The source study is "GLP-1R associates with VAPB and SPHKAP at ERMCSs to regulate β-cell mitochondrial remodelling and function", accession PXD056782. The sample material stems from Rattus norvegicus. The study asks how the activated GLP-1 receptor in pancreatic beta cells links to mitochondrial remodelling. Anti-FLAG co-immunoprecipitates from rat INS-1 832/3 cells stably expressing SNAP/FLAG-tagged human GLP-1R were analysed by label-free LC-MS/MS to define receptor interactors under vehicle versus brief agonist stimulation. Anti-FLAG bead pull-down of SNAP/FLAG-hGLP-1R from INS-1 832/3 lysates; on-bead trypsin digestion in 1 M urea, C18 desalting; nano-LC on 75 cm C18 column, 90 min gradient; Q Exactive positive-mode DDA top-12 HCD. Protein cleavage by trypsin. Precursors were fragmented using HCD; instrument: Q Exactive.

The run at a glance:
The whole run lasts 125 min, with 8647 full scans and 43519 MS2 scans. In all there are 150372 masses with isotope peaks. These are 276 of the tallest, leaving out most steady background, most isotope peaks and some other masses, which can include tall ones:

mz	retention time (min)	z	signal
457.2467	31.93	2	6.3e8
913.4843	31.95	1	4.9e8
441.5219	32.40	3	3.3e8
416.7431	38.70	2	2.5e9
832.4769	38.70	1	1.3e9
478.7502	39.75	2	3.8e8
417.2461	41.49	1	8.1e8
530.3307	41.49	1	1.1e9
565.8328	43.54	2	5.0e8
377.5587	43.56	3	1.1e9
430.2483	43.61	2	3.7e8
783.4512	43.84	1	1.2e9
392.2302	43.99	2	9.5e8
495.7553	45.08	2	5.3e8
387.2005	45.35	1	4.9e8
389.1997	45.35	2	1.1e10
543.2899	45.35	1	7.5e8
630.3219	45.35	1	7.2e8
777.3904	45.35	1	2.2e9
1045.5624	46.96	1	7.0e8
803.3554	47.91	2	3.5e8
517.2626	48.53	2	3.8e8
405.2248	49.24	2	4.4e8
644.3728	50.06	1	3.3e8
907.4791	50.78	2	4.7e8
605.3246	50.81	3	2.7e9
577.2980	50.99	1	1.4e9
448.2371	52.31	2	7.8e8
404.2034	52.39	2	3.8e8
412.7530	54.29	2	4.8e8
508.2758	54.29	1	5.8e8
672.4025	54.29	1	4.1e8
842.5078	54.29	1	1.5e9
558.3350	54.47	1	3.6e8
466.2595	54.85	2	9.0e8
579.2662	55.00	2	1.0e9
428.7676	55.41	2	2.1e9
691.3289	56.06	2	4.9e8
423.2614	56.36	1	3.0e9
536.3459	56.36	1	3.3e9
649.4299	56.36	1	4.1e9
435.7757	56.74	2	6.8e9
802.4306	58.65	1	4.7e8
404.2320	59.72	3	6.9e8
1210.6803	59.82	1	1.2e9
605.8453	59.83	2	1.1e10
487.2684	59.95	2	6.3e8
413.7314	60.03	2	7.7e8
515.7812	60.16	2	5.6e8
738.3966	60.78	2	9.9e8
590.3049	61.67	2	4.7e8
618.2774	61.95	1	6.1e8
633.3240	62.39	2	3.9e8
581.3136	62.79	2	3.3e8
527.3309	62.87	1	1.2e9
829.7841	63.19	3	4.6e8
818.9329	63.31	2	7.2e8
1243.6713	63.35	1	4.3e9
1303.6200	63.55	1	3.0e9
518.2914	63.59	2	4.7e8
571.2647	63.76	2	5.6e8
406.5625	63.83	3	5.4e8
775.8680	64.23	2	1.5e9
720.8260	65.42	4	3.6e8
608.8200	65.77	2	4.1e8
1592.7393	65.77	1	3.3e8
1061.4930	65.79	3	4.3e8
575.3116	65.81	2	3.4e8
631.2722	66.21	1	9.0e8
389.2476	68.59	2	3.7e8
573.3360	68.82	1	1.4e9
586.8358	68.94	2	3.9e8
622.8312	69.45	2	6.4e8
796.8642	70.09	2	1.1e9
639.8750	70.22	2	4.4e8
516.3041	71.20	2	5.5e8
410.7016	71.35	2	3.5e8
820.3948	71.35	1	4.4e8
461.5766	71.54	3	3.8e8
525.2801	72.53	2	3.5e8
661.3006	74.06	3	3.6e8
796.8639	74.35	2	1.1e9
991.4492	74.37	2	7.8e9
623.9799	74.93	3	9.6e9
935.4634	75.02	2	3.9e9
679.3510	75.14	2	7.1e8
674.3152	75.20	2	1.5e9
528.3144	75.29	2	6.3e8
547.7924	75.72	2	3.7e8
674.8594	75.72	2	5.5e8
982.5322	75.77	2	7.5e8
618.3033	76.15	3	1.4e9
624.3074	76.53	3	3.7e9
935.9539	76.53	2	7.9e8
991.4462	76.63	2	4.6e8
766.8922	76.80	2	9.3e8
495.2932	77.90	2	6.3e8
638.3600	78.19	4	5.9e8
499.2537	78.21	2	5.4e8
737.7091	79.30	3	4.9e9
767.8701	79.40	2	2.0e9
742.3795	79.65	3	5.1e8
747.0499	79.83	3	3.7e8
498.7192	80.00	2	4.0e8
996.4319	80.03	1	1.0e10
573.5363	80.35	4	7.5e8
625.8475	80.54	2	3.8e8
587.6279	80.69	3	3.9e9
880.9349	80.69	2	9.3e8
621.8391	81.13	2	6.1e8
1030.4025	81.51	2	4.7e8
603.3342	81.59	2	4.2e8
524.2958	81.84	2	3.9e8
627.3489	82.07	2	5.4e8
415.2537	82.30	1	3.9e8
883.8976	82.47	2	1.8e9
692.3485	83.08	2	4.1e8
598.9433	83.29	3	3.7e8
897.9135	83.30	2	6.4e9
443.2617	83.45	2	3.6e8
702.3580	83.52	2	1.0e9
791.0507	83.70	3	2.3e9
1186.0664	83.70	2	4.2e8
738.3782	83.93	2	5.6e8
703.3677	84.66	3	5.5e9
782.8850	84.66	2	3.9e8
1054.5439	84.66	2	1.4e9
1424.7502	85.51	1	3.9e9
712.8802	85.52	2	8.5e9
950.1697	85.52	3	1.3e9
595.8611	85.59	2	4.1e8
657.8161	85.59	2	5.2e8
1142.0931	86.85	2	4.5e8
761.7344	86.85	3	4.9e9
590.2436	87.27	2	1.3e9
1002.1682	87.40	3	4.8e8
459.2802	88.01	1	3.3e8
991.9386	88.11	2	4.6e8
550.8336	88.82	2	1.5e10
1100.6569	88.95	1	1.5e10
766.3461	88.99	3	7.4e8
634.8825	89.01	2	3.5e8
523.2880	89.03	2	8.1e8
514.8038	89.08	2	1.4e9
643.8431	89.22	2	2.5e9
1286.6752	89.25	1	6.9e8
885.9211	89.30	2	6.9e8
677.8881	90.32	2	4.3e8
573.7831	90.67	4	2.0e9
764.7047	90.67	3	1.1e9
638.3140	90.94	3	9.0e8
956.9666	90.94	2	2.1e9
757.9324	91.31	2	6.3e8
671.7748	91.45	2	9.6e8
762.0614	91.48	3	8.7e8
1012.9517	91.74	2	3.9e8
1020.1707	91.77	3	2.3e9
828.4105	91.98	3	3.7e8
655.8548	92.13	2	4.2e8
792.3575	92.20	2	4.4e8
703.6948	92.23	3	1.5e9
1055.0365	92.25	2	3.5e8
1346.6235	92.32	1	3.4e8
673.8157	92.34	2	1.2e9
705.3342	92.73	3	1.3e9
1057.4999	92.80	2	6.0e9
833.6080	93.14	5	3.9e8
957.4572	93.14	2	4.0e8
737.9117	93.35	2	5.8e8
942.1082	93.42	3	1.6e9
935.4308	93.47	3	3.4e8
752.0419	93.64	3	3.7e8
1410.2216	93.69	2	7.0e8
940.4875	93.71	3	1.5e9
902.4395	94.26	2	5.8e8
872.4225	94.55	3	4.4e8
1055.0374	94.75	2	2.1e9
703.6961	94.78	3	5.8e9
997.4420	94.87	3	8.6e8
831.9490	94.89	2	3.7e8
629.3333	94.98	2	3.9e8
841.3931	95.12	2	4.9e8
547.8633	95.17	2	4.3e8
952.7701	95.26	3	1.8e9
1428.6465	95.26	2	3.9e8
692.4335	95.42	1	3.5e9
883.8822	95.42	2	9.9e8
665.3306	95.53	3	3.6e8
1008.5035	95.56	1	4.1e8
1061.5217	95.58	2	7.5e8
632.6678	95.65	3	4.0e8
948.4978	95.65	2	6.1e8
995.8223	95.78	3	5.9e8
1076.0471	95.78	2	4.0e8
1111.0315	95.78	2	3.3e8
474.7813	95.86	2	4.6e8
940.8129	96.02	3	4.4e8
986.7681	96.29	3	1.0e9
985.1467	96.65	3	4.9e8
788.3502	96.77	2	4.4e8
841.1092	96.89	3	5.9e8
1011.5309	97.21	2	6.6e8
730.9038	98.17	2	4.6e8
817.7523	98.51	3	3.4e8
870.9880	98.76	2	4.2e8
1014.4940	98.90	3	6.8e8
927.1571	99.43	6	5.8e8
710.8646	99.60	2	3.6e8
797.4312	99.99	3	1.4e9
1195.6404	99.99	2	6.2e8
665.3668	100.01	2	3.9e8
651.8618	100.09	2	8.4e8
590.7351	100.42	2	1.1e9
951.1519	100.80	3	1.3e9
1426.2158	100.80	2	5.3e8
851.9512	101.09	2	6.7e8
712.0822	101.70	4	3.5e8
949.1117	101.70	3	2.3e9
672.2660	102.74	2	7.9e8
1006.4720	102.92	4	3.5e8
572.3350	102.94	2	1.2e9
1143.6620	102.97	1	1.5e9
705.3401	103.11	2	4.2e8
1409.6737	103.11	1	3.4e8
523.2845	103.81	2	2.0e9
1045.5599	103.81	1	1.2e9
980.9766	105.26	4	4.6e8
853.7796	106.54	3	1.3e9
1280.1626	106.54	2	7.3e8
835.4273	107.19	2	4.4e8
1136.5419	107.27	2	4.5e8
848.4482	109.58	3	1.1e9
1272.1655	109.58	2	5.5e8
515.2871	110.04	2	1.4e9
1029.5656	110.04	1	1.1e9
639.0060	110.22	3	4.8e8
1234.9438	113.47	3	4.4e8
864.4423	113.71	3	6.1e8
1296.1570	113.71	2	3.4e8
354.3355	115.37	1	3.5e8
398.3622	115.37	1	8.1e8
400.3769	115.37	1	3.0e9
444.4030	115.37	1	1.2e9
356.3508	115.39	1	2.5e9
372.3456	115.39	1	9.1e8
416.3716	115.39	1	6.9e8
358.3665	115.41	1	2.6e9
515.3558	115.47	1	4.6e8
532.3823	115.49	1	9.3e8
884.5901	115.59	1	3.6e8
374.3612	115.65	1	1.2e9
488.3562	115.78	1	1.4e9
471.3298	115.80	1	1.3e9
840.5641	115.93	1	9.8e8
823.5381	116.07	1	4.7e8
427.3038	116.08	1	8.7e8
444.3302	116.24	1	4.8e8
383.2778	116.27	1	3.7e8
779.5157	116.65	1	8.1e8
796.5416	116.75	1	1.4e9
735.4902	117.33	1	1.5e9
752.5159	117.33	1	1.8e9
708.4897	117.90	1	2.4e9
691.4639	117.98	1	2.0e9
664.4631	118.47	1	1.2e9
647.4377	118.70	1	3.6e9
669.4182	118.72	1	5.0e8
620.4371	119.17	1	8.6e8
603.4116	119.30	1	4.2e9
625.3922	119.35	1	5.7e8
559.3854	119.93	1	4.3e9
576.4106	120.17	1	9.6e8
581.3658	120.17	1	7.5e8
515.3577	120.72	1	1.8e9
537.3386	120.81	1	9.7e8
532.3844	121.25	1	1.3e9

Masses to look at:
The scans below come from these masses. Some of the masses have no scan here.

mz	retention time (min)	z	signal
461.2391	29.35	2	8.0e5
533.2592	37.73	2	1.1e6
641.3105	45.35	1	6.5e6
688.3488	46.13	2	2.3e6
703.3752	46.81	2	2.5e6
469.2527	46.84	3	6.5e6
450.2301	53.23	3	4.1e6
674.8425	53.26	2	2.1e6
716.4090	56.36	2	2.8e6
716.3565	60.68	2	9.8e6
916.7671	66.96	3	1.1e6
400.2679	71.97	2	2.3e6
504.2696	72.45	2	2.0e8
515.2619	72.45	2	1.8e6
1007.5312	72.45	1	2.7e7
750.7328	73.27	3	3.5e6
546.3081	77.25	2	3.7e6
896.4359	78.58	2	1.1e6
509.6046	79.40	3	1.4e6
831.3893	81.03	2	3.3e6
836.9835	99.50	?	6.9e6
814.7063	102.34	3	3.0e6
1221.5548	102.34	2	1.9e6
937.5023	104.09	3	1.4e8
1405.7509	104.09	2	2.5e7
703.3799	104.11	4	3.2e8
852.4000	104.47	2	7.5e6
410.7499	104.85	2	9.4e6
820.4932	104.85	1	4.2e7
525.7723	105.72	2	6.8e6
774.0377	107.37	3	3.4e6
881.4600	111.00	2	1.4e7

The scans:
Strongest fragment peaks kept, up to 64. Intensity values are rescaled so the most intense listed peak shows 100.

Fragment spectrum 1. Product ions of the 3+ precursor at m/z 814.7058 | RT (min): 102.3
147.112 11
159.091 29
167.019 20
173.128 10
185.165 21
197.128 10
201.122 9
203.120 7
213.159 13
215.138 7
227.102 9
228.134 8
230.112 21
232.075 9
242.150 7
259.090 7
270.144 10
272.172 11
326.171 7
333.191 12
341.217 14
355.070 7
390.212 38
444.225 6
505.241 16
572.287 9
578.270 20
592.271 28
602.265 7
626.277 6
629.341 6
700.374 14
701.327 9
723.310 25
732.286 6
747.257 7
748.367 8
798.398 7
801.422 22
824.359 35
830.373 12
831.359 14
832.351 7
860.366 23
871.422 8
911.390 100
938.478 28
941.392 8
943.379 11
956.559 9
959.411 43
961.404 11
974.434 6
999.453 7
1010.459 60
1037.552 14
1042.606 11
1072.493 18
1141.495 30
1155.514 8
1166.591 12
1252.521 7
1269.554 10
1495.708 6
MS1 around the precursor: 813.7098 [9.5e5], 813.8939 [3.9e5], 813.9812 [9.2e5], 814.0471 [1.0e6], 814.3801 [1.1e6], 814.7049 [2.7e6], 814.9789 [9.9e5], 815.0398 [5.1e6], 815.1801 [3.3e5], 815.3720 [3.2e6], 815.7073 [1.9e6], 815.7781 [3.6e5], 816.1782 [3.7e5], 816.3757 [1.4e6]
Assignment: VLQCQEEELTQMVSTMSDGWK, almost certain
Interpreted peaks: 147.112 y1; 159.091 immonium W; 185.165 a2; 197.128 internal-LT-H2O; 213.159 b2; 215.138 internal-LT; 230.112 internal-TQ; 232.075 internal-QC; 242.150 internal-LQ; 259.090 internal-EE; 333.191 y2; 341.217 b3; 390.212 y3; 444.225 b4; 505.241 y4; 572.287 b5; 592.271 y5; 626.277 y11-H2O^2; 701.327 b6; 723.310 y6; 824.359 y7; 830.373 b7; 911.390 y8; 941.392 b8-H2O; 959.411 b8; 1010.459 y9; 1072.493 b9; 1141.495 y10; 1252.521 y11-NH3; 1269.554 y11

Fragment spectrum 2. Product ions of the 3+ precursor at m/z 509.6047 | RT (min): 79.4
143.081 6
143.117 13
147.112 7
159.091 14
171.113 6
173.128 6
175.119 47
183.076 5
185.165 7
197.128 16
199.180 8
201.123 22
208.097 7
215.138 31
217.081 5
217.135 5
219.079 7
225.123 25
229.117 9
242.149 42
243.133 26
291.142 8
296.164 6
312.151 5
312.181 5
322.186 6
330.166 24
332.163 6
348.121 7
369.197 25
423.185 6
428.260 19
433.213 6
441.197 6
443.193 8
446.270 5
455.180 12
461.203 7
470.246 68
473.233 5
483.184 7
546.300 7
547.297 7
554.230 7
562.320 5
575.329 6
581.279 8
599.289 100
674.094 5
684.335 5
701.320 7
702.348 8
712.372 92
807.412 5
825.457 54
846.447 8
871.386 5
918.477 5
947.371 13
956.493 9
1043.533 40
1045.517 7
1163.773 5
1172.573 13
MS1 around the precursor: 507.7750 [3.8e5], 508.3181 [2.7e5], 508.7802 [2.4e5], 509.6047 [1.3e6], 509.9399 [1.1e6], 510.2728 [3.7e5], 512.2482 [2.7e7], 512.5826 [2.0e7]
Assignment: LQLESMLLETGHR, almost certain
Interpreted peaks: 175.119 y1; 215.138 internal-LE-CO; 217.081 internal-ES; 219.079 internal-SM; 225.123 b2-NH3; 242.149 b2; 243.133 internal-LE; 291.142 y5-H2O^2; 312.181 y2; 330.166 internal-LES; 332.163 internal-SML; 348.121 internal-ESM; 369.197 y3; 461.203 internal-LESM; 470.246 y4; 581.279 y5-H2O; 599.289 y5; 684.335 b6-H2O; 702.348 b6; 712.372 y6; 825.457 y7; 956.493 y8; 1043.533 y9; 1172.573 y10

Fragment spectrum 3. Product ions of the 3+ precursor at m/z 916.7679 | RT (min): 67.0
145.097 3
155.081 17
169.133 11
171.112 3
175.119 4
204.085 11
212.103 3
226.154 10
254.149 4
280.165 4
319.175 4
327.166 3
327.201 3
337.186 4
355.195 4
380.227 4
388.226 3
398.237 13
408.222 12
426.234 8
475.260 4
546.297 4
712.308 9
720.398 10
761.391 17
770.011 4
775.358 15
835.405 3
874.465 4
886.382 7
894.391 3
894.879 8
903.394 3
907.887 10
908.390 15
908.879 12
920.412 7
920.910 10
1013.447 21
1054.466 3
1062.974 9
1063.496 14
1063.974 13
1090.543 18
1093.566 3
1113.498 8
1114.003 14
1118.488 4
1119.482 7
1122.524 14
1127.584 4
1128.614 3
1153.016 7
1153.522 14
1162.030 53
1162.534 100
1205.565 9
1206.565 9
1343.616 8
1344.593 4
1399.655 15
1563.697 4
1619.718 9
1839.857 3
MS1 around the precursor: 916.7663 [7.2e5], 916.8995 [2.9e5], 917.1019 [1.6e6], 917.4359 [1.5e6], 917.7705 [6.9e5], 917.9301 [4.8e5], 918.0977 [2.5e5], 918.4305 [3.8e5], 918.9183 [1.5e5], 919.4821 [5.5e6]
Assignment: ATGPVPTVGEGYGYGHDSELSQASAAAR, almost certain
Interpreted peaks: 145.097 a2; 155.081 b2-H2O; 175.119 y1; 212.103 b3-H2O; 254.149 internal-GPV; 327.166 b4; 355.195 internal-TGPV; 388.226 y4; 398.237 a5; 408.222 b5-H2O; 426.234 b5; 475.260 y5; 546.297 y6; 761.391 y8; 874.465 y9; 920.412 y18^2; 920.910 y18^2 iso1; 1013.447 y20^2; 1054.466 y21-NH3^2; 1062.974 y21^2; 1090.543 y11; 1113.498 y22^2; 1114.003 y22^2 iso1; 1153.016 y23-H2O^2; 1153.522 y23-NH3^2; 1162.030 y23^2; 1162.534 y23^2 iso1; 1205.565 y12; 1206.565 y12 iso1; 1399.655 y14; 1619.718 y16

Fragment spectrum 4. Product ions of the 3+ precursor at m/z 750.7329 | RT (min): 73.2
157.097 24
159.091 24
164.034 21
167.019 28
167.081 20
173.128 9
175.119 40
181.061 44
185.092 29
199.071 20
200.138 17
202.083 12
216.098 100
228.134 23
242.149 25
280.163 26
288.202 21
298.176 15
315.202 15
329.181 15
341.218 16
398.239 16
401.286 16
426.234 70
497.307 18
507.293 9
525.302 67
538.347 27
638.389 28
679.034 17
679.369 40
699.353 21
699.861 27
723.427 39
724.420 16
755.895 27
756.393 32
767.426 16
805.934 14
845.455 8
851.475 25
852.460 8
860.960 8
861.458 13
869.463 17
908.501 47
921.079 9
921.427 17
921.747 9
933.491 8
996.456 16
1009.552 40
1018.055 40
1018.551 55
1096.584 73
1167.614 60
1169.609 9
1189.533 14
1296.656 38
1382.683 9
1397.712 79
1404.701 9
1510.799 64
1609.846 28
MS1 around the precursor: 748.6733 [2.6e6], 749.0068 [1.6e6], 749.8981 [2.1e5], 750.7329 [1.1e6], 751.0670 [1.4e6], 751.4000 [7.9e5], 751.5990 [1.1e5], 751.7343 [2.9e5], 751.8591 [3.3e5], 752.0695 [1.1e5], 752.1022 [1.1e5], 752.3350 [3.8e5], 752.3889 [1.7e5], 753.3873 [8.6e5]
Assignment: SQPSLQVITEASTGQGQHLIR, almost certain
Interpreted peaks: 157.097 internal-PS-CO; 167.081 internal-PS-H2O; 175.119 y1; 185.092 internal-PS; 199.071 b2-NH3; 200.138 internal-QV-CO; 216.098 b2; 228.134 internal-QV; 242.149 internal-LQ; 280.163 internal-PSL-H2O; 288.202 y2; 298.176 internal-PSL; 329.181 internal-SLQ; 341.218 internal-LQV; 401.286 y3; 426.234 internal-QPSL; 525.302 internal-PSLQV; 538.347 y4; 638.389 internal-PSLQVI; 679.034 y19^3; 679.369 y19^3 iso1; 699.353 y13^2; 699.861 y13^2 iso1; 723.427 y6; 755.895 y14^2; 756.393 y14^2 iso1; 851.475 y7; 860.960 y16-NH3^2; 861.458 y16-NH3^2 iso1; 869.463 y16^2; 908.501 y8; 1009.552 y9; 1018.055 y19^2; 1018.551 y19^2 iso1; 1096.584 y10; 1167.614 y11; 1296.656 y12; 1382.683 b14-NH3; 1397.712 y13; 1510.799 y14; 1609.846 y15

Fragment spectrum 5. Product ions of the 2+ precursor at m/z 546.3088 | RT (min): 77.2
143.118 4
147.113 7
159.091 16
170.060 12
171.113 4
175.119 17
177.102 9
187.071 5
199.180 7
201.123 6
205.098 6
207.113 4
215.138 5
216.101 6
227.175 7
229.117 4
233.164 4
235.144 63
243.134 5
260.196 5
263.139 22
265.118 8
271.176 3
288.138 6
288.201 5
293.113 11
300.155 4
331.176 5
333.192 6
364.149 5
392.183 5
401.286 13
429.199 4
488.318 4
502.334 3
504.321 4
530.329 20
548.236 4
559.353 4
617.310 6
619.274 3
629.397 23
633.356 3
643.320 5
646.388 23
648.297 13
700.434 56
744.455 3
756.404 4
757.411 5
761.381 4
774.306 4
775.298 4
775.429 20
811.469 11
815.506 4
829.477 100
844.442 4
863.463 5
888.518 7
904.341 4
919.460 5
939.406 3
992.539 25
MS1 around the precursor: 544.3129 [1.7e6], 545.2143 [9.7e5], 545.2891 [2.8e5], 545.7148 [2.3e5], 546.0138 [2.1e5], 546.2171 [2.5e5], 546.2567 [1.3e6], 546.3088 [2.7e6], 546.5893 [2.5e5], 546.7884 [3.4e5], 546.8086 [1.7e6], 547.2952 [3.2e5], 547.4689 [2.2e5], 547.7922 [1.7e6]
Assignment: VYEAVELLR, almost certain
Interpreted peaks: 143.118 internal-AV-CO; 171.113 internal-AV; 175.119 y1; 199.180 internal-LL-CO; 201.123 internal-VE-CO; 215.138 internal-EL-CO; 227.175 internal-LL; 229.117 internal-VE; 235.144 a2; 243.134 internal-EL; 263.139 b2; 265.118 internal-YE-CO; 271.176 y2-NH3; 288.201 y2; 293.113 internal-YE; 300.155 internal-EAV; 364.149 internal-YEA; 392.183 b3; 401.286 y3; 429.199 internal-EAVE; 530.329 y4; 629.397 y5; 700.434 y6; 811.469 y7-H2O; 829.477 y7; 992.539 y8
Looks chimeric with: M[+15.9949]ATEVAADALGEEWK, 3+, precursor 546.25. Ions: 147.113 y1; 333.192 y2; 548.236 b5; 619.274 b6; 648.297 y5; 761.381 y6

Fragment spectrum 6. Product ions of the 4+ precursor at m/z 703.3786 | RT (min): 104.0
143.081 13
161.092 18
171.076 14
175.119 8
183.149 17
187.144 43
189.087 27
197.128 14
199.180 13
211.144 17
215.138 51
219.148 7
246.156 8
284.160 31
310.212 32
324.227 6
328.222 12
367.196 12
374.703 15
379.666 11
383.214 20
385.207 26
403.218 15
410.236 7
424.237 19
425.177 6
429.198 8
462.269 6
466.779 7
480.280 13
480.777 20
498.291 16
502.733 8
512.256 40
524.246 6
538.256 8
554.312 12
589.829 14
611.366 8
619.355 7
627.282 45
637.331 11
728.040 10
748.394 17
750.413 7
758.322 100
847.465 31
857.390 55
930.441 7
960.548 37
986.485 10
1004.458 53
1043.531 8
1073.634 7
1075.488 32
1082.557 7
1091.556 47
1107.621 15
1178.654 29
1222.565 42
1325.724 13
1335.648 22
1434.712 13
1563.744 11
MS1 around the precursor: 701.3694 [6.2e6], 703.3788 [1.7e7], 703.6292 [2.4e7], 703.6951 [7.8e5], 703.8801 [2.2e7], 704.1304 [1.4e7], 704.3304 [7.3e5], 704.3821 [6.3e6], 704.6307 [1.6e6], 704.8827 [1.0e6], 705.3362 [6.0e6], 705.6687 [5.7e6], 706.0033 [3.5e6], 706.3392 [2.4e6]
Assignment: STLTLIPLLGTHEVIFAFVMDEHAR, almost certain
Interpreted peaks: 161.092 a2; 171.076 b2-H2O; 175.119 y1; 183.149 internal-IP-CO; 187.144 internal-TL-CO; 189.087 b2; 197.128 internal-TL-H2O; 211.144 internal-IP; 215.138 internal-TL; 246.156 y2; 284.160 b3-H2O; 310.212 internal-LTL-H2O; 324.227 internal-LIP; 328.222 internal-LTL; 379.666 y6^2; 383.214 y3; 385.207 b4-H2O; 403.218 b4; 425.177 internal-GTHE; 429.198 y7^2; 498.291 b5-H2O; 502.733 y8^2; 512.256 y4; 538.256 y9^2; 619.355 internal-PLLGTH; 627.282 y5; 728.040 y19^3; 758.322 y6; 857.390 y7; 986.485 y17^2; 1004.458 y8; 1075.488 y9; 1082.557 y19-H2O^2; 1091.556 y19^2; 1222.565 y10; 1335.648 y11; 1434.712 y12; 1563.744 y13

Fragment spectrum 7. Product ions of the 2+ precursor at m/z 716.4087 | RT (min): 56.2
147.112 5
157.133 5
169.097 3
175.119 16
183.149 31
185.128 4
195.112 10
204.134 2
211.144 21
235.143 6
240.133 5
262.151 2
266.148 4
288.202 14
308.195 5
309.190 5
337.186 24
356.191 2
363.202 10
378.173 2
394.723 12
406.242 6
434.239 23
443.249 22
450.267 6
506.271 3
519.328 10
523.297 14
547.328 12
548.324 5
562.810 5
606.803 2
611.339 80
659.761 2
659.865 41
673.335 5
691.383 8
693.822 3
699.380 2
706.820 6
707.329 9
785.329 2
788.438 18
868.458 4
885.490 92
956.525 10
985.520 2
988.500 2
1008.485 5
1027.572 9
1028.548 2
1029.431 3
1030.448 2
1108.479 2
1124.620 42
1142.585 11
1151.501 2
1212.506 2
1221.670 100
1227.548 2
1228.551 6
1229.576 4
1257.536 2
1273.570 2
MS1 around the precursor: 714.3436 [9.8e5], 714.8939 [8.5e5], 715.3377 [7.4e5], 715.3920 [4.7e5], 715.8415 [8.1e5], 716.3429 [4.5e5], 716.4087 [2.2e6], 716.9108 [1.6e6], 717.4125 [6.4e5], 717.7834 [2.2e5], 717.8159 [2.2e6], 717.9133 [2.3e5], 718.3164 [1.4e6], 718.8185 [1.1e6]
Assignment: LPPPAAPPPAPPPGR, almost certain
Interpreted peaks: 169.097 internal-PA; 175.119 y1; 183.149 a2; 195.112 internal-PP; 211.144 b2; 240.133 internal-PAA; 266.148 internal-PPA; 308.195 b3; 337.186 internal-PPAA; 363.202 internal-PPPA; 394.723 y8^2; 434.239 internal-PPPAA; 443.249 y9^2; 506.271 y5-NH3; 519.328 a6; 523.297 y5; 547.328 b6; 562.810 y12^2; 611.339 y13^2; 659.865 y14^2; 691.383 y7; 788.438 y8; 868.458 y9-NH3; 885.490 y9; 956.525 y10; 1027.572 y11; 1124.620 y12; 1221.670 y13

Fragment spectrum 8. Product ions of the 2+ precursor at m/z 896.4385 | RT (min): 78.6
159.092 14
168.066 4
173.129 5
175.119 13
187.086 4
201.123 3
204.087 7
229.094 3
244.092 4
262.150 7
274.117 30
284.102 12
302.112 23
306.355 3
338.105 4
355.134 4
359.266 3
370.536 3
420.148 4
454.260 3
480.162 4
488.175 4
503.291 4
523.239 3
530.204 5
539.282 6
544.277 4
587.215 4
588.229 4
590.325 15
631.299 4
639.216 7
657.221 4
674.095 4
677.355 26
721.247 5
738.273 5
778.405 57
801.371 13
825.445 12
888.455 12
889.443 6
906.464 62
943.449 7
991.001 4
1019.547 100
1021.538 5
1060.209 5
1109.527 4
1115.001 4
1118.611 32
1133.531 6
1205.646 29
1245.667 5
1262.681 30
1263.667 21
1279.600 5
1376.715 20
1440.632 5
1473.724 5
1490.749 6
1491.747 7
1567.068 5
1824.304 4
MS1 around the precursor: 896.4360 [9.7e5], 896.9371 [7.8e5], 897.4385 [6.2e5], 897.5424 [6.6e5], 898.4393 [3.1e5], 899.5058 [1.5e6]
Assignment: DWNNGSVLQTSSQLSR, almost certain
Interpreted peaks: 159.092 immonium W; 173.129 internal-LS-CO; 175.119 y1; 201.123 internal-LS; 229.094 internal-NN; 262.150 y2; 274.117 a2; 284.102 b2-H2O; 302.112 b2; 503.291 y4; 530.204 b4; 587.215 b5; 590.325 y5; 657.221 b6-NH3; 677.355 y6; 778.405 y7; 888.455 y8-H2O; 889.443 y8-NH3; 906.464 y8; 1019.547 y9; 1118.611 y10; 1205.646 y11; 1262.681 y12; 1376.715 y13; 1473.724 y14-NH3; 1490.749 y14; 1491.747 y14 iso1

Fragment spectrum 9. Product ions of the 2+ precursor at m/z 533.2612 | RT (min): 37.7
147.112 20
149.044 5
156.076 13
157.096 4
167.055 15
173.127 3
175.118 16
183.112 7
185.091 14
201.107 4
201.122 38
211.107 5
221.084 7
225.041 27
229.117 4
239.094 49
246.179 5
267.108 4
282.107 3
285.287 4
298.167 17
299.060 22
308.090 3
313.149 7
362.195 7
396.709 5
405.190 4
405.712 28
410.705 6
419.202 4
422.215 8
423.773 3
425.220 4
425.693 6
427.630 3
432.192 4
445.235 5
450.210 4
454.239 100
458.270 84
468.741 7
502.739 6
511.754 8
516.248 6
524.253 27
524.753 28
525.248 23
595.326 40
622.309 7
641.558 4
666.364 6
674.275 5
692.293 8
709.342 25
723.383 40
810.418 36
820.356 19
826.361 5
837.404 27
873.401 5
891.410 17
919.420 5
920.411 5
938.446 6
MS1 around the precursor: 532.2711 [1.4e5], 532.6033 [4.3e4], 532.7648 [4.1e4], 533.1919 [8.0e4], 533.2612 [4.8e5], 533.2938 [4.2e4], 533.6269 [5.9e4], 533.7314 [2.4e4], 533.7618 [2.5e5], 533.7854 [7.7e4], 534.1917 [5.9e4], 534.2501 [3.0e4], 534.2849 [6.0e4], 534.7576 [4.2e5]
Assignment: EVQSPEQVK with a sodium ion in place of a proton (+21.982 Da) (unlocalised), highly likely
Interpreted peaks: 147.112 y1; 201.122 a2; 211.107 b2-H2O; 229.117 b2; 246.179 y2; 313.149 internal-QSP; 419.202 y7^2; 468.741 y8^2; 524.253 parent-H2O^2; 524.753 parent-NH3^2; 622.309 y5; 674.275 b6-H2O; 692.293 b6; 709.342 y6; 820.356 b7; 837.404 y7; 891.410 a8; 919.420 b8

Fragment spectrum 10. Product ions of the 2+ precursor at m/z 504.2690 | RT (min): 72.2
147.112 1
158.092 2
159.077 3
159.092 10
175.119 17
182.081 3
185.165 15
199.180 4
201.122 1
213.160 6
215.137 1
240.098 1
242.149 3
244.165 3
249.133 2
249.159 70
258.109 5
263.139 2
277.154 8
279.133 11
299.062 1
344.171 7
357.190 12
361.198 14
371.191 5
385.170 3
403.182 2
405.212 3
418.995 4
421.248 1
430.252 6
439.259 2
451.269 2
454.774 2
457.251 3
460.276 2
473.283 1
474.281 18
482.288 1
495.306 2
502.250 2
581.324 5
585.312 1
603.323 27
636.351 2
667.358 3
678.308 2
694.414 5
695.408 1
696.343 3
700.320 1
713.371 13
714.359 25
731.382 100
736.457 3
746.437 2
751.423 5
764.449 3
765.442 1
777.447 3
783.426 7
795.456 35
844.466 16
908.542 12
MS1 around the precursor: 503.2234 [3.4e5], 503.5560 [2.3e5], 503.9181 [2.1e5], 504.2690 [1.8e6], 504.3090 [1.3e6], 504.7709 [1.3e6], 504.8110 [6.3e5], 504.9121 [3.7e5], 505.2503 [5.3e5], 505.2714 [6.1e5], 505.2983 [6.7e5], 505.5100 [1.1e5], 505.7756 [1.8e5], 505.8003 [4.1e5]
Assignment: YIQELWR, almost certain
Interpreted peaks: 158.092 y1-NH3; 159.092 immonium W; 175.119 y1; 240.098 internal-QE-H2O; 242.149 internal-IQ; 249.159 a2; 258.109 internal-QE; 277.154 b2; 344.171 y2-NH3; 357.190 y5-H2O^2; 361.198 y2; 371.191 internal-IQE; 405.212 b3; 457.251 y3-NH3; 474.281 y3; 585.312 y4-H2O; 603.323 y4; 713.371 y5-H2O; 714.359 y5-NH3; 731.382 y5; 844.466 y6

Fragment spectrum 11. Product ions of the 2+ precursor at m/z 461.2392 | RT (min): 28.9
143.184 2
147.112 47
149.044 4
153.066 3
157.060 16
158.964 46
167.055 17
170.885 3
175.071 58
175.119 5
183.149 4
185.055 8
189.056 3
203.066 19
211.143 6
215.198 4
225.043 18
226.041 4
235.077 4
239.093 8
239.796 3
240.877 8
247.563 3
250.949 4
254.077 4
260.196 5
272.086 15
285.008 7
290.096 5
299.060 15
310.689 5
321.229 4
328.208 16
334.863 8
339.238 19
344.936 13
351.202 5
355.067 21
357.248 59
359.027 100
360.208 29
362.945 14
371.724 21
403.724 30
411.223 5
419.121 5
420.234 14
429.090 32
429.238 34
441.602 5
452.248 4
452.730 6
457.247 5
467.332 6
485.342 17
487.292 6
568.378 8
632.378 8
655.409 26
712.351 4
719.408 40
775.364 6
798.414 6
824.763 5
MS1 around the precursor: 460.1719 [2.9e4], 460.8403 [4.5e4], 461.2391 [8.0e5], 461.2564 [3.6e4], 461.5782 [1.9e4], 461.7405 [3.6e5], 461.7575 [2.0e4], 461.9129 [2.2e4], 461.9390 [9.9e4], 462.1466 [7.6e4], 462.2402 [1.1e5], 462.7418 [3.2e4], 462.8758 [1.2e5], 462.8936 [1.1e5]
Assignment: DSSM[+15.9949]KPLK, almost certain
Interpreted peaks: 147.112 y1; 175.071 a2; 185.055 b2-H2O; 203.066 b2; 260.196 y2; 272.086 b3-H2O; 290.096 b3; 328.208 y6-CH4SO^2; 339.238 y3-H2O; 351.202 y6-H2O^2; 357.248 y3; 360.208 y6^2; 371.724 y7-CH4SO^2; 403.724 y7^2; 419.121 b4-H2O; 429.238 parent-CH4SO^2; 467.332 y4-H2O; 485.342 y4; 568.378 y5-CH4SO; 632.378 y5; 655.409 y6-CH4SO; 719.408 y6; 775.364 b7

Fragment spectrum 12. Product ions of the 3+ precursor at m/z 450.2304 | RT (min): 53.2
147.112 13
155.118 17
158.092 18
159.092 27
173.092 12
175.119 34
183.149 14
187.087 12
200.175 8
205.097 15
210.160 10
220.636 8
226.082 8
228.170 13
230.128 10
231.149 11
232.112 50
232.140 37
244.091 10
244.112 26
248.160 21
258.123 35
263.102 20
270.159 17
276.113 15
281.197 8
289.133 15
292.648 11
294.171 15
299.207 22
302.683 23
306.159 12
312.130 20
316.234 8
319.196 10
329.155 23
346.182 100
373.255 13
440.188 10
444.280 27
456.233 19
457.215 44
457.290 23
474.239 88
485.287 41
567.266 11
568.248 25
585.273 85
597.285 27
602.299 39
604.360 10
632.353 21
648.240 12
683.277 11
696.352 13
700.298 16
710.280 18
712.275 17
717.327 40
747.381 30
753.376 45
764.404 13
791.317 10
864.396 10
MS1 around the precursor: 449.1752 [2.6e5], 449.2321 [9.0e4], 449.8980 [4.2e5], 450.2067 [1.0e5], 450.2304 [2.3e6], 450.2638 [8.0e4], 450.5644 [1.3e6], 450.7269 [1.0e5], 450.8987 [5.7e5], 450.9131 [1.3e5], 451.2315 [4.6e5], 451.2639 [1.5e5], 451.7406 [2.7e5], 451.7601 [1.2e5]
Assignment: KVAWFDQQNGR, almost certain
Interpreted peaks: 158.092 y1-NH3; 159.092 immonium W; 175.119 y1; 200.175 a2; 210.160 b2-H2O; 228.170 b2; 230.128 internal-AW-CO; 232.140 y2; 244.091 internal-DQ; 258.123 internal-AW; 263.102 internal-FD; 281.197 b3-H2O; 299.207 b3; 329.155 y3-NH3; 346.182 y3; 456.233 y4-H2O; 457.215 y4-NH3; 457.290 a4; 474.239 y4; 485.287 b4; 585.273 y5-NH3; 602.299 y5; 604.360 a5; 632.353 b5; 700.298 y6-NH3; 717.327 y6; 747.381 b6; 864.396 y7

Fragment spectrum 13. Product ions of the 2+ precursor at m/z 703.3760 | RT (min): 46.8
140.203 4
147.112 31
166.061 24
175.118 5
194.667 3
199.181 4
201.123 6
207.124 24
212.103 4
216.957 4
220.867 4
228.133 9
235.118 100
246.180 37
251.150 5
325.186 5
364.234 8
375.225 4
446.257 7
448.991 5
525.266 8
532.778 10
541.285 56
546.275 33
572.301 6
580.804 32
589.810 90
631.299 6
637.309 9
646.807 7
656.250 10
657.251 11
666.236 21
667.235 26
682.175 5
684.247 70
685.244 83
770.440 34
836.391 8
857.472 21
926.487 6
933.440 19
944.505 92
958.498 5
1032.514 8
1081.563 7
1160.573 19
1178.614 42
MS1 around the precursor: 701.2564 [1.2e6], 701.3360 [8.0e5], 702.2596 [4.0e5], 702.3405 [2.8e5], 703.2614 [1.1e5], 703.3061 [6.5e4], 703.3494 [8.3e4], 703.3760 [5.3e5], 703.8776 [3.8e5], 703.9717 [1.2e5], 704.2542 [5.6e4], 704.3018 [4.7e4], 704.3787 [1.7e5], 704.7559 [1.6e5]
Assignment: GAVPHSSPNLAEVK, almost certain
Interpreted peaks: 147.112 y1; 207.124 internal-PH-CO; 212.103 internal-PN; 228.133 b3; 235.118 internal-PH; 246.180 y2; 325.186 b4; 375.225 y3; 446.257 y4; 525.266 internal-PNLAE; 541.285 y10^2; 580.804 y11-H2O^2; 589.810 y11^2; 770.440 y7; 857.472 y8; 926.487 y9-H2O; 944.505 y9; 1081.563 y10; 1160.573 b12; 1178.614 y11

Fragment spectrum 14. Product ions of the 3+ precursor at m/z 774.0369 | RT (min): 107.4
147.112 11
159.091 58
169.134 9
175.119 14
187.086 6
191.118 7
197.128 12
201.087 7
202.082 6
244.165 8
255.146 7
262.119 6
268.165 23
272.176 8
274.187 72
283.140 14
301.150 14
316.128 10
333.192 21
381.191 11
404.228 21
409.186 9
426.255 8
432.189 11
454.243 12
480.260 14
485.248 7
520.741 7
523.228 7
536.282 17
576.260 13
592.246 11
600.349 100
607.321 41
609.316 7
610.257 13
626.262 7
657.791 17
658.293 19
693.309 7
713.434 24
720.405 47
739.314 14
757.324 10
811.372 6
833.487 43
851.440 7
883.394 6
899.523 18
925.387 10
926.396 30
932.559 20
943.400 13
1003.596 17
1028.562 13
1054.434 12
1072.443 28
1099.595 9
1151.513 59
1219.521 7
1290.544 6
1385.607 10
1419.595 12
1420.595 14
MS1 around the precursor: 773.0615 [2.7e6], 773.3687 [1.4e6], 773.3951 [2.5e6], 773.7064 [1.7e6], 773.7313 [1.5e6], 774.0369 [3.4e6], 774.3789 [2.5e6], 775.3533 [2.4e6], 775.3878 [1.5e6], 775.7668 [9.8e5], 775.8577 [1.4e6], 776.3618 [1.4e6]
Assignment: EQQHSFWEFAEWIPVAWK isolated at M+2, highly likely
Interpreted peaks: 147.112 y1; 159.091 immonium W; 169.134 internal-PV-CO; 197.128 internal-PV; 201.087 internal-AE; 262.119 b4^2; 268.165 internal-PVA; 316.128 internal-WE; 333.192 y2; 404.228 y3; 454.243 internal-PVAW; 523.228 b4; 592.246 b5-H2O; 600.349 y5; 610.257 b5; 713.434 y6; 739.314 b6-H2O; 757.324 b6; 899.523 y7; 925.387 b7-H2O; 926.396 b7-H2O iso1; 943.400 b7; 1028.562 y8; 1054.434 b8-H2O; 1072.443 b8; 1099.595 y9; 1219.521 b9; 1290.544 b10; 1419.595 b11; 1420.595 b11 iso1

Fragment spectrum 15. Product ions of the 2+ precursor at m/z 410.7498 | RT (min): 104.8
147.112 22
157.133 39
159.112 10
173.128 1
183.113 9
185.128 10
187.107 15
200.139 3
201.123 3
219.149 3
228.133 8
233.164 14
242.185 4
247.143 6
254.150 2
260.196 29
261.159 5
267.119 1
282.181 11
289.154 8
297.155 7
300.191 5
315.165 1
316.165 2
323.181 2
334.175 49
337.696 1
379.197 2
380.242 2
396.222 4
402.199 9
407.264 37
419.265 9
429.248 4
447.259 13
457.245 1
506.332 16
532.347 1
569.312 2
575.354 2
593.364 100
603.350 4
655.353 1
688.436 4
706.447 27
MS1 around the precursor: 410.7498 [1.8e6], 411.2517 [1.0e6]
Assignment: NISVIFK, highly likely; or NISVFIK, less likely
Interpreted peaks (top candidate): 147.112 y1; 159.112 internal-SV-CO; 173.128 internal-IS-CO; 183.113 internal-IS-H2O; 187.107 internal-SV; 200.139 a2; 201.123 internal-IS; 228.133 b2; 233.164 internal-IF-CO; 261.159 internal-IF; 282.181 internal-ISV-H2O; 297.155 b3-H2O; 300.191 internal-ISV; 315.165 b3; 396.222 b4-H2O; 407.264 y3; 447.259 internal-SVIF; 506.332 y4; 575.354 y5-H2O; 593.364 y5; 688.436 y6-H2O; 706.447 y6

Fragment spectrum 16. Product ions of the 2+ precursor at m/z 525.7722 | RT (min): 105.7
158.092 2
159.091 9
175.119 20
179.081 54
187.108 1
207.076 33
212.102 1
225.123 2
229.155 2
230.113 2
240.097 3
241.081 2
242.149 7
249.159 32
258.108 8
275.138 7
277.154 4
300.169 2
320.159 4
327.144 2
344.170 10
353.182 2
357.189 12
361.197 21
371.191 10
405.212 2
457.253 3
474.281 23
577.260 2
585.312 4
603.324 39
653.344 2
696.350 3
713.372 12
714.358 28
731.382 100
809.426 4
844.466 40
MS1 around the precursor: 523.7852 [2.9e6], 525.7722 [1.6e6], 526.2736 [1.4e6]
Compared with scan 10, the neutral mass is about 43.01 Da heavier. The peaks in common include that scan's y1, y2, y3, y4, y5 and y6. Moved by the same mass: scan 10's b2 to 320.159.
Assignment: [+43.0058]-YIQELWR, highly likely
Interpreted peaks: 158.092 y1-NH3; 159.091 immonium W; 175.119 y1; 179.081 a1; 207.076 b1; 230.113 internal-QE-CO; 240.097 internal-QE-H2O; 242.149 internal-IQ; 258.108 internal-QE; 300.169 internal-LW; 320.159 b2; 344.170 y2-NH3; 353.182 internal-IQE-H2O; 357.189 y5-H2O^2; 361.197 y2; 371.191 internal-IQE; 457.253 y3-NH3; 474.281 y3; 577.260 b4; 585.312 y4-H2O; 603.324 y4; 713.372 y5-H2O; 714.358 y5-NH3; 731.382 y5; 844.466 y6

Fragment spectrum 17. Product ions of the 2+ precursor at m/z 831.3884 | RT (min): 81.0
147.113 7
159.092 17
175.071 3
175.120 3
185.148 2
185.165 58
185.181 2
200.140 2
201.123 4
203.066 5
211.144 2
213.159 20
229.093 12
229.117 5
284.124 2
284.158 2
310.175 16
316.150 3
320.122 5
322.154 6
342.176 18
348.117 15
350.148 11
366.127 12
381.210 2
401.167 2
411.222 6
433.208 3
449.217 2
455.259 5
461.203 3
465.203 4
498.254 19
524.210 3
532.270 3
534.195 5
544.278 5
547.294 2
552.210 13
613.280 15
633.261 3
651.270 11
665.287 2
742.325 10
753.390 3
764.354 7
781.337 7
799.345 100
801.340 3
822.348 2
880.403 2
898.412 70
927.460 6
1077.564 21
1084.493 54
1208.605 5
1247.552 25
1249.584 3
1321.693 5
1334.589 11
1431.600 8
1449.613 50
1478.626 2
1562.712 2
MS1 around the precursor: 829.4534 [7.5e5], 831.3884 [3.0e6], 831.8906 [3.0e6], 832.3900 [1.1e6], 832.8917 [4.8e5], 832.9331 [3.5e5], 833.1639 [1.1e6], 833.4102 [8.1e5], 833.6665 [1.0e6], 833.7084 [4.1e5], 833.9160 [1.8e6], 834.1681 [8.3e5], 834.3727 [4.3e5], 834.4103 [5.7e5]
Assignment: VLN[+0.9840]SYWVGEDSTYK, almost certain
Interpreted peaks: 147.113 y1; 159.092 immonium W; 175.071 internal-N[+0.9840]S-CO; 185.165 a2; 201.123 internal-LN[+0.9840]-CO; 203.066 internal-N[+0.9840]S; 213.159 b2; 229.117 internal-LN[+0.9840]; 310.175 y2; 316.150 internal-LN[+0.9840]S; 322.154 internal-YW-CO; 348.117 internal-N[+0.9840]SY-H2O; 350.148 internal-YW; 366.127 internal-N[+0.9840]SY; 401.167 internal-VGED; 411.222 y3; 449.217 internal-YWV; 498.254 y4; 552.210 internal-N[+0.9840]SYW; 613.280 y5; 742.325 y6; 764.354 b6; 781.337 y7-H2O; 799.345 y7; 880.403 y8-H2O; 898.412 y8; 1084.493 y9; 1247.552 y10; 1334.589 y11; 1431.600 y12-H2O; 1449.613 y12

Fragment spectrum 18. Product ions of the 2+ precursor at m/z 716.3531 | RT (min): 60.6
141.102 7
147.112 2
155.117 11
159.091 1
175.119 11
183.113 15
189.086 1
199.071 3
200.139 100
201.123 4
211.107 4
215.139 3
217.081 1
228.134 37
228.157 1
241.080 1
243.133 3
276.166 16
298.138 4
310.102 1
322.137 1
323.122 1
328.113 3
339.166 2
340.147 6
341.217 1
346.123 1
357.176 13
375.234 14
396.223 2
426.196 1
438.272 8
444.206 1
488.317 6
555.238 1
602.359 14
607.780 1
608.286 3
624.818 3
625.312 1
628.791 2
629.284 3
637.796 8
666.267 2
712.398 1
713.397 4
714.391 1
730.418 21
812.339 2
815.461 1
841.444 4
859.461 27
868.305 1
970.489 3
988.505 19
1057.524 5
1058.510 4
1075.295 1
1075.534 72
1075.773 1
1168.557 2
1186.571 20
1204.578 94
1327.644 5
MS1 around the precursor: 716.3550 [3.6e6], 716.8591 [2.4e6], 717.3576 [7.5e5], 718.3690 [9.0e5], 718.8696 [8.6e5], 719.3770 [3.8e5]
Assignment: NIESEEQNLVTR, highly likely
Interpreted peaks: 175.119 y1; 183.113 internal-VT-H2O; 189.086 internal-ES-CO; 199.071 internal-ES-H2O; 200.139 a2; 201.123 internal-VT; 211.107 b2-NH3; 215.139 internal-IE-CO; 217.081 internal-ES; 228.134 b2; 243.133 internal-IE; 276.166 y2; 328.113 internal-ESE-H2O; 339.166 b3-H2O; 340.147 b3-NH3; 346.123 internal-ESE; 357.176 b3; 375.234 y3; 426.196 b4-H2O; 444.206 b4; 488.317 y4; 555.238 b5-H2O; 602.359 y5; 713.397 y6-NH3; 730.418 y6; 812.339 b7-H2O; 841.444 y7-H2O; 859.461 y7; 970.489 y8-H2O; 988.505 y8; 1057.524 y9-H2O; 1058.510 y9-NH3; 1075.534 y9; 1186.571 y10-H2O; 1204.578 y10

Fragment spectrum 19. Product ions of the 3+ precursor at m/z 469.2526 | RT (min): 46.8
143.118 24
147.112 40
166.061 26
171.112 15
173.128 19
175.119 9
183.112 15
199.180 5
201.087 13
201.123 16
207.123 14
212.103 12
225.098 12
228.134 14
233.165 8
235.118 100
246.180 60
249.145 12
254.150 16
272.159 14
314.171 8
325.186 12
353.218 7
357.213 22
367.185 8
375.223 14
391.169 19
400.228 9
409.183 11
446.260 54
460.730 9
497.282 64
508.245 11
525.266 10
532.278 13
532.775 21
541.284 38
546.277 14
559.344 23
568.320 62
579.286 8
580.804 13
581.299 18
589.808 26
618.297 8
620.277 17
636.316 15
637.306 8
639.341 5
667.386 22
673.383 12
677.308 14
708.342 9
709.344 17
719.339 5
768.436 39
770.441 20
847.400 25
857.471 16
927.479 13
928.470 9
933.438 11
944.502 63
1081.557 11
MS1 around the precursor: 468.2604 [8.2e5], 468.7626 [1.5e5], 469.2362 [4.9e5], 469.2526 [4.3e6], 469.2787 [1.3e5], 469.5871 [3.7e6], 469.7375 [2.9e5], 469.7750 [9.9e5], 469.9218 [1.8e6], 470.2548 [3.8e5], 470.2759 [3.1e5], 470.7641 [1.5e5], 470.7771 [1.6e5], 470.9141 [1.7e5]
Same neutral mass as scan 13, at another charge and at about the same time. Shared peaks include scan 13's y3, y4, y7, y8, y9, y10, y10^2 and y11^2.
Assignment: GAVPHSSPNLAEVK, almost certain
Interpreted peaks: 143.118 internal-AV-CO; 147.112 y1; 171.112 internal-AV; 201.087 internal-AE; 207.123 internal-PH-CO; 212.103 internal-PN; 225.098 internal-HS; 228.134 b3; 235.118 internal-PH; 246.180 y2; 314.171 internal-LAE; 325.186 b4; 357.213 y3-H2O; 367.185 b8^2; 375.223 y3; 409.183 internal-PHSS; 446.260 y4; 525.266 internal-PNLAE; 532.278 y10-H2O^2; 532.775 y10-NH3^2; 541.284 y10^2; 559.344 y5; 580.804 y11-H2O^2; 581.299 y11-NH3^2; 589.808 y11^2; 618.297 b7-H2O; 620.277 internal-PHSSPN; 639.341 y12^2; 673.383 y6; 770.441 y7; 847.400 b9; 857.471 y8; 927.479 y9-NH3; 944.502 y9; 1081.557 y10

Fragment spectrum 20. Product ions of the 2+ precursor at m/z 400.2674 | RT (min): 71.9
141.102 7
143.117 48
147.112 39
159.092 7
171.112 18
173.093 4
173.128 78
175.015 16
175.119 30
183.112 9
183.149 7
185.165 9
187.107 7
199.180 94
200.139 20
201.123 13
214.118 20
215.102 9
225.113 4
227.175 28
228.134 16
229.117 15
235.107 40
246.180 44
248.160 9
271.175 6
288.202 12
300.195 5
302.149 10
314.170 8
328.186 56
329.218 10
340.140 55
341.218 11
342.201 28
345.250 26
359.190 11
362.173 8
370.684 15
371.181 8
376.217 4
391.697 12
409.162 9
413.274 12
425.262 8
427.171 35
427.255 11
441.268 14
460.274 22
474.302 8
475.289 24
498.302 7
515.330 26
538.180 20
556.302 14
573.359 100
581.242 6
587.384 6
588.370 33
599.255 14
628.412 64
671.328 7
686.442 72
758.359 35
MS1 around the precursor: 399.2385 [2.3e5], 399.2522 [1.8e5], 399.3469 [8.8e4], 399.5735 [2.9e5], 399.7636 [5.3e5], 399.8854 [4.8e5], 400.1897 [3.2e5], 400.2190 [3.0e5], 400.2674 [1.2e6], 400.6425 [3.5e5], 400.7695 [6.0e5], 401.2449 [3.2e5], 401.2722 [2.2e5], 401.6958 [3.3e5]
Assignment: ILLDVVK, almost certain
Interpreted peaks: 147.112 y1; 199.180 a2; 227.175 b2; 246.180 y2; 314.170 internal-DVV; 328.186 internal-LDV; 342.201 internal-LLD; 345.250 y3; 427.255 internal-LDVV; 441.268 internal-LLDV; 460.274 y4; 573.359 y5; 686.442 y6
Looks chimeric with: VNILSDMHLR, 3+, precursor 399.89. Ions: 175.119 y1; 214.118 b2; 288.202 y2; 425.262 y3; 556.302 y4; 671.328 y5; 758.359 y6

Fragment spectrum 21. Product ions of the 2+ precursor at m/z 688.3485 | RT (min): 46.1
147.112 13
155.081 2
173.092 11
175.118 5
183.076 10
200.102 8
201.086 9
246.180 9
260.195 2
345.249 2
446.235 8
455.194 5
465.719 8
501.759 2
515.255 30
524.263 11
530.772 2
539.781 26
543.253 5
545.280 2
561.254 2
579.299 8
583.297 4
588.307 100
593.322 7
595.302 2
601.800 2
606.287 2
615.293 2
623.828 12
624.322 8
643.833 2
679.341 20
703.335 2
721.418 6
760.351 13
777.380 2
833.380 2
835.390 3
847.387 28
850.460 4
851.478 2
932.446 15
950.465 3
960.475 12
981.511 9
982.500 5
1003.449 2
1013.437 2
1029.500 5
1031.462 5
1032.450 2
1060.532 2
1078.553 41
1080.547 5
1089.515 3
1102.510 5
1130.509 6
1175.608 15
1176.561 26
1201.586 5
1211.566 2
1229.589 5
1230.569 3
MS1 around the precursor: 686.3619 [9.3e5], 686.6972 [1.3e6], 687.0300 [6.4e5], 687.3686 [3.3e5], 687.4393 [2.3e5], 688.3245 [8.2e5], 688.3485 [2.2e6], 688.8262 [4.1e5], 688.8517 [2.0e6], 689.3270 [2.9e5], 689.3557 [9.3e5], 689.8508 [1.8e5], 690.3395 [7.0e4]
Assignment: EAPPMEKPEVVK + a sodium ion in place of a proton (+21.982 Da) (site open), highly likely
Interpreted peaks: 147.112 y1; 173.092 a2; 183.076 b2-H2O; 201.086 b2; 246.180 y2; 345.249 y3; 455.194 internal-PPME; 530.772 y9-H2O^2; 539.781 y9^2; 579.299 y10-H2O^2; 588.307 y10^2; 593.322 y5; 606.287 b11-H2O^2; 615.293 b11^2; 623.828 y11^2; 679.341 parent-H2O^2; 721.418 y6; 850.460 y7; 981.511 y8; 1013.437 b9-H2O; 1060.532 y9-H2O; 1078.553 y9; 1130.509 b10; 1175.608 y10; 1201.586 a11; 1211.566 b11-H2O; 1229.589 b11

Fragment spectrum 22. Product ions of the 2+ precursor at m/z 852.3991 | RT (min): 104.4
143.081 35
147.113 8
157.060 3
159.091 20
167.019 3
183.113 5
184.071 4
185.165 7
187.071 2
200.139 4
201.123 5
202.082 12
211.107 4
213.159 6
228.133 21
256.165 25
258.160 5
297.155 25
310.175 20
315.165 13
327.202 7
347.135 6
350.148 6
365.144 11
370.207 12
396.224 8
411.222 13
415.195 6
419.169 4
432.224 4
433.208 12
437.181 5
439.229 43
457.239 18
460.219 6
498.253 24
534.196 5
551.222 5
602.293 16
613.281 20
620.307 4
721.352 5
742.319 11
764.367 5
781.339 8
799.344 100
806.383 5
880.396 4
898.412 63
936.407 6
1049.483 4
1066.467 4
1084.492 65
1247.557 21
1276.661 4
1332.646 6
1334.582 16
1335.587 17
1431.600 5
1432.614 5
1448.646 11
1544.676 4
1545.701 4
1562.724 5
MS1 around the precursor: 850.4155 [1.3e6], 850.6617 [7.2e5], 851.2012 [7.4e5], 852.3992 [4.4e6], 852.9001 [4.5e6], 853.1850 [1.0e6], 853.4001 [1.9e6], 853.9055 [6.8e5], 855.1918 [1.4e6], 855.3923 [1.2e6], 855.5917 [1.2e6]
Relative to scan 17, the neutral mass is about 42.02 Da heavier. Shared peaks include scan 17's y4, y5, y6, y7, y8, y9, y10 and y11. Moved by the same mass: that scan's b6 to 806.383.
Assignment: [+43.0058]-VLNSYWVGEDSTYK, highly likely
Interpreted peaks: 143.081 b1; 147.113 y1; 159.091 immonium W; 184.071 internal-NS-H2O; 187.071 internal-GE; 200.139 internal-LN-CO; 202.082 internal-NS; 228.133 internal-LN; 256.165 b2; 297.155 internal-LNS-H2O; 310.175 y2; 315.165 internal-LNS; 347.135 internal-NSY-H2O; 350.148 internal-YW; 365.144 internal-NSY; 370.207 b3; 411.222 y3; 419.169 internal-SYW-H2O; 437.181 internal-SYW; 439.229 b4-H2O; 457.239 b4; 498.253 y4; 551.222 internal-NSYW; 602.293 b5-H2O; 613.281 y5; 620.307 b5; 742.319 y6; 781.339 y7-H2O; 799.344 y7; 806.383 b6; 880.396 y8-H2O; 898.412 y8; 1084.492 y9; 1247.557 y10; 1334.582 y11; 1335.587 y11 iso1; 1431.600 y12-NH3; 1432.614 y12-NH3 iso1; 1544.676 y13-NH3

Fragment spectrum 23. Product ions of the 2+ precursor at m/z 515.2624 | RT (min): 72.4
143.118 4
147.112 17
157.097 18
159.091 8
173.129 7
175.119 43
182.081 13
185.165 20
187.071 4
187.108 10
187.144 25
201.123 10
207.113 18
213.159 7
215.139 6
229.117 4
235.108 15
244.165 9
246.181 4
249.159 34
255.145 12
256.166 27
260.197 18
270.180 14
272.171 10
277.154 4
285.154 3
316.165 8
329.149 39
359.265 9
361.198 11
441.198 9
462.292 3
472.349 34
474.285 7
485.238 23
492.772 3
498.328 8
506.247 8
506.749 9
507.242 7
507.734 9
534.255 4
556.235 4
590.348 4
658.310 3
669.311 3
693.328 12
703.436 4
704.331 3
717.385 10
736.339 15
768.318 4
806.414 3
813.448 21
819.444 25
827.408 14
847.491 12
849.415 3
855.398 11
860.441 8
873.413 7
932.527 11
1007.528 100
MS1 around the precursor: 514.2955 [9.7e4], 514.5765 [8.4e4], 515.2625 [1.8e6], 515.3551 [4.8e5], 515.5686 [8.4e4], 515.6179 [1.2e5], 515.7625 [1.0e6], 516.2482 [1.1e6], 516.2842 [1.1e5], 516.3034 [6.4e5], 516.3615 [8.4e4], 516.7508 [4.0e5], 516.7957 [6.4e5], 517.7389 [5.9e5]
Relative to scan 10, this peptide measures about 21.99 Da heavier. Recurring here: scan 10's b2, y1, y2 and y3.
Assignment: YIQELWR plus a sodium ion in place of a proton (+21.982 Da), site not determined, highly likely
Interpreted peaks: 159.091 immonium W; 175.119 y1; 249.159 a2; 277.154 b2; 361.198 y2; 474.285 y3; 506.247 parent-H2O^2; 506.749 parent-NH3^2; 556.235 b4; 669.311 b5; 736.339 y5-NH3; 827.408 a6; 849.415 y6-NH3; 855.398 b6

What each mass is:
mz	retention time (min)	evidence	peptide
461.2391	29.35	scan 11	DSSM[+15.9949]KPLK
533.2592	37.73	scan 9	EVQSPEQVK + a sodium ion in place of a proton (+21.982 Da) (site open)
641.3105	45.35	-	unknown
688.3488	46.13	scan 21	EAPPMEKPEVVK and a sodium ion in place of a proton (+21.982 Da), position not fixed by the fragments
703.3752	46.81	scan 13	GAVPHSSPNLAEVK
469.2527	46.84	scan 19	GAVPHSSPNLAEVK
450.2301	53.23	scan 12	KVAWFDQQNGR
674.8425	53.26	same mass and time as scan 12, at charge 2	KVAWFDQQNGR
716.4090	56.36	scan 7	LPPPAAPPPAPPPGR
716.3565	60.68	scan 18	NIESEEQNLVTR
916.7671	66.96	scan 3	ATGPVPTVGEGYGYGHDSELSQASAAAR
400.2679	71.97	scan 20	ILLDVVK
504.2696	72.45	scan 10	YIQELWR
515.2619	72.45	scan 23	YIQELWR and a sodium ion in place of a proton (+21.982 Da), position not fixed by the fragments
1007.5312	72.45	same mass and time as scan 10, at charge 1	YIQELWR
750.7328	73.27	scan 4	SQPSLQVITEASTGQGQHLIR
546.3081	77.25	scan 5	VYEAVELLR
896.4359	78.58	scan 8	DWNNGSVLQTSSQLSR
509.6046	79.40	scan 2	LQLESMLLETGHR
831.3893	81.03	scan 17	VLN[+0.9840]SYWVGEDSTYK
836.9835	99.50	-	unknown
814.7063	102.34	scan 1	VLQCQEEELTQMVSTMSDGWK
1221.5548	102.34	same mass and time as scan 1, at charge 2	VLQCQEEELTQMVSTMSDGWK
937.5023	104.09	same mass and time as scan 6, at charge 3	STLTLIPLLGTHEVIFAFVMDEHAR
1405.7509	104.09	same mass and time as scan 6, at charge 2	STLTLIPLLGTHEVIFAFVMDEHAR
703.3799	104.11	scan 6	STLTLIPLLGTHEVIFAFVMDEHAR
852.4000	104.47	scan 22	[+43.0058]-VLNSYWVGEDSTYK
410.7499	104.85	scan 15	NISVIFK
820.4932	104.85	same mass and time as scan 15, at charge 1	NISVIFK
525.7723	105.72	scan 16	[+43.0058]-YIQELWR
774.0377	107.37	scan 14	EQQHSFWEFAEWIPVAWK isolated at M+2
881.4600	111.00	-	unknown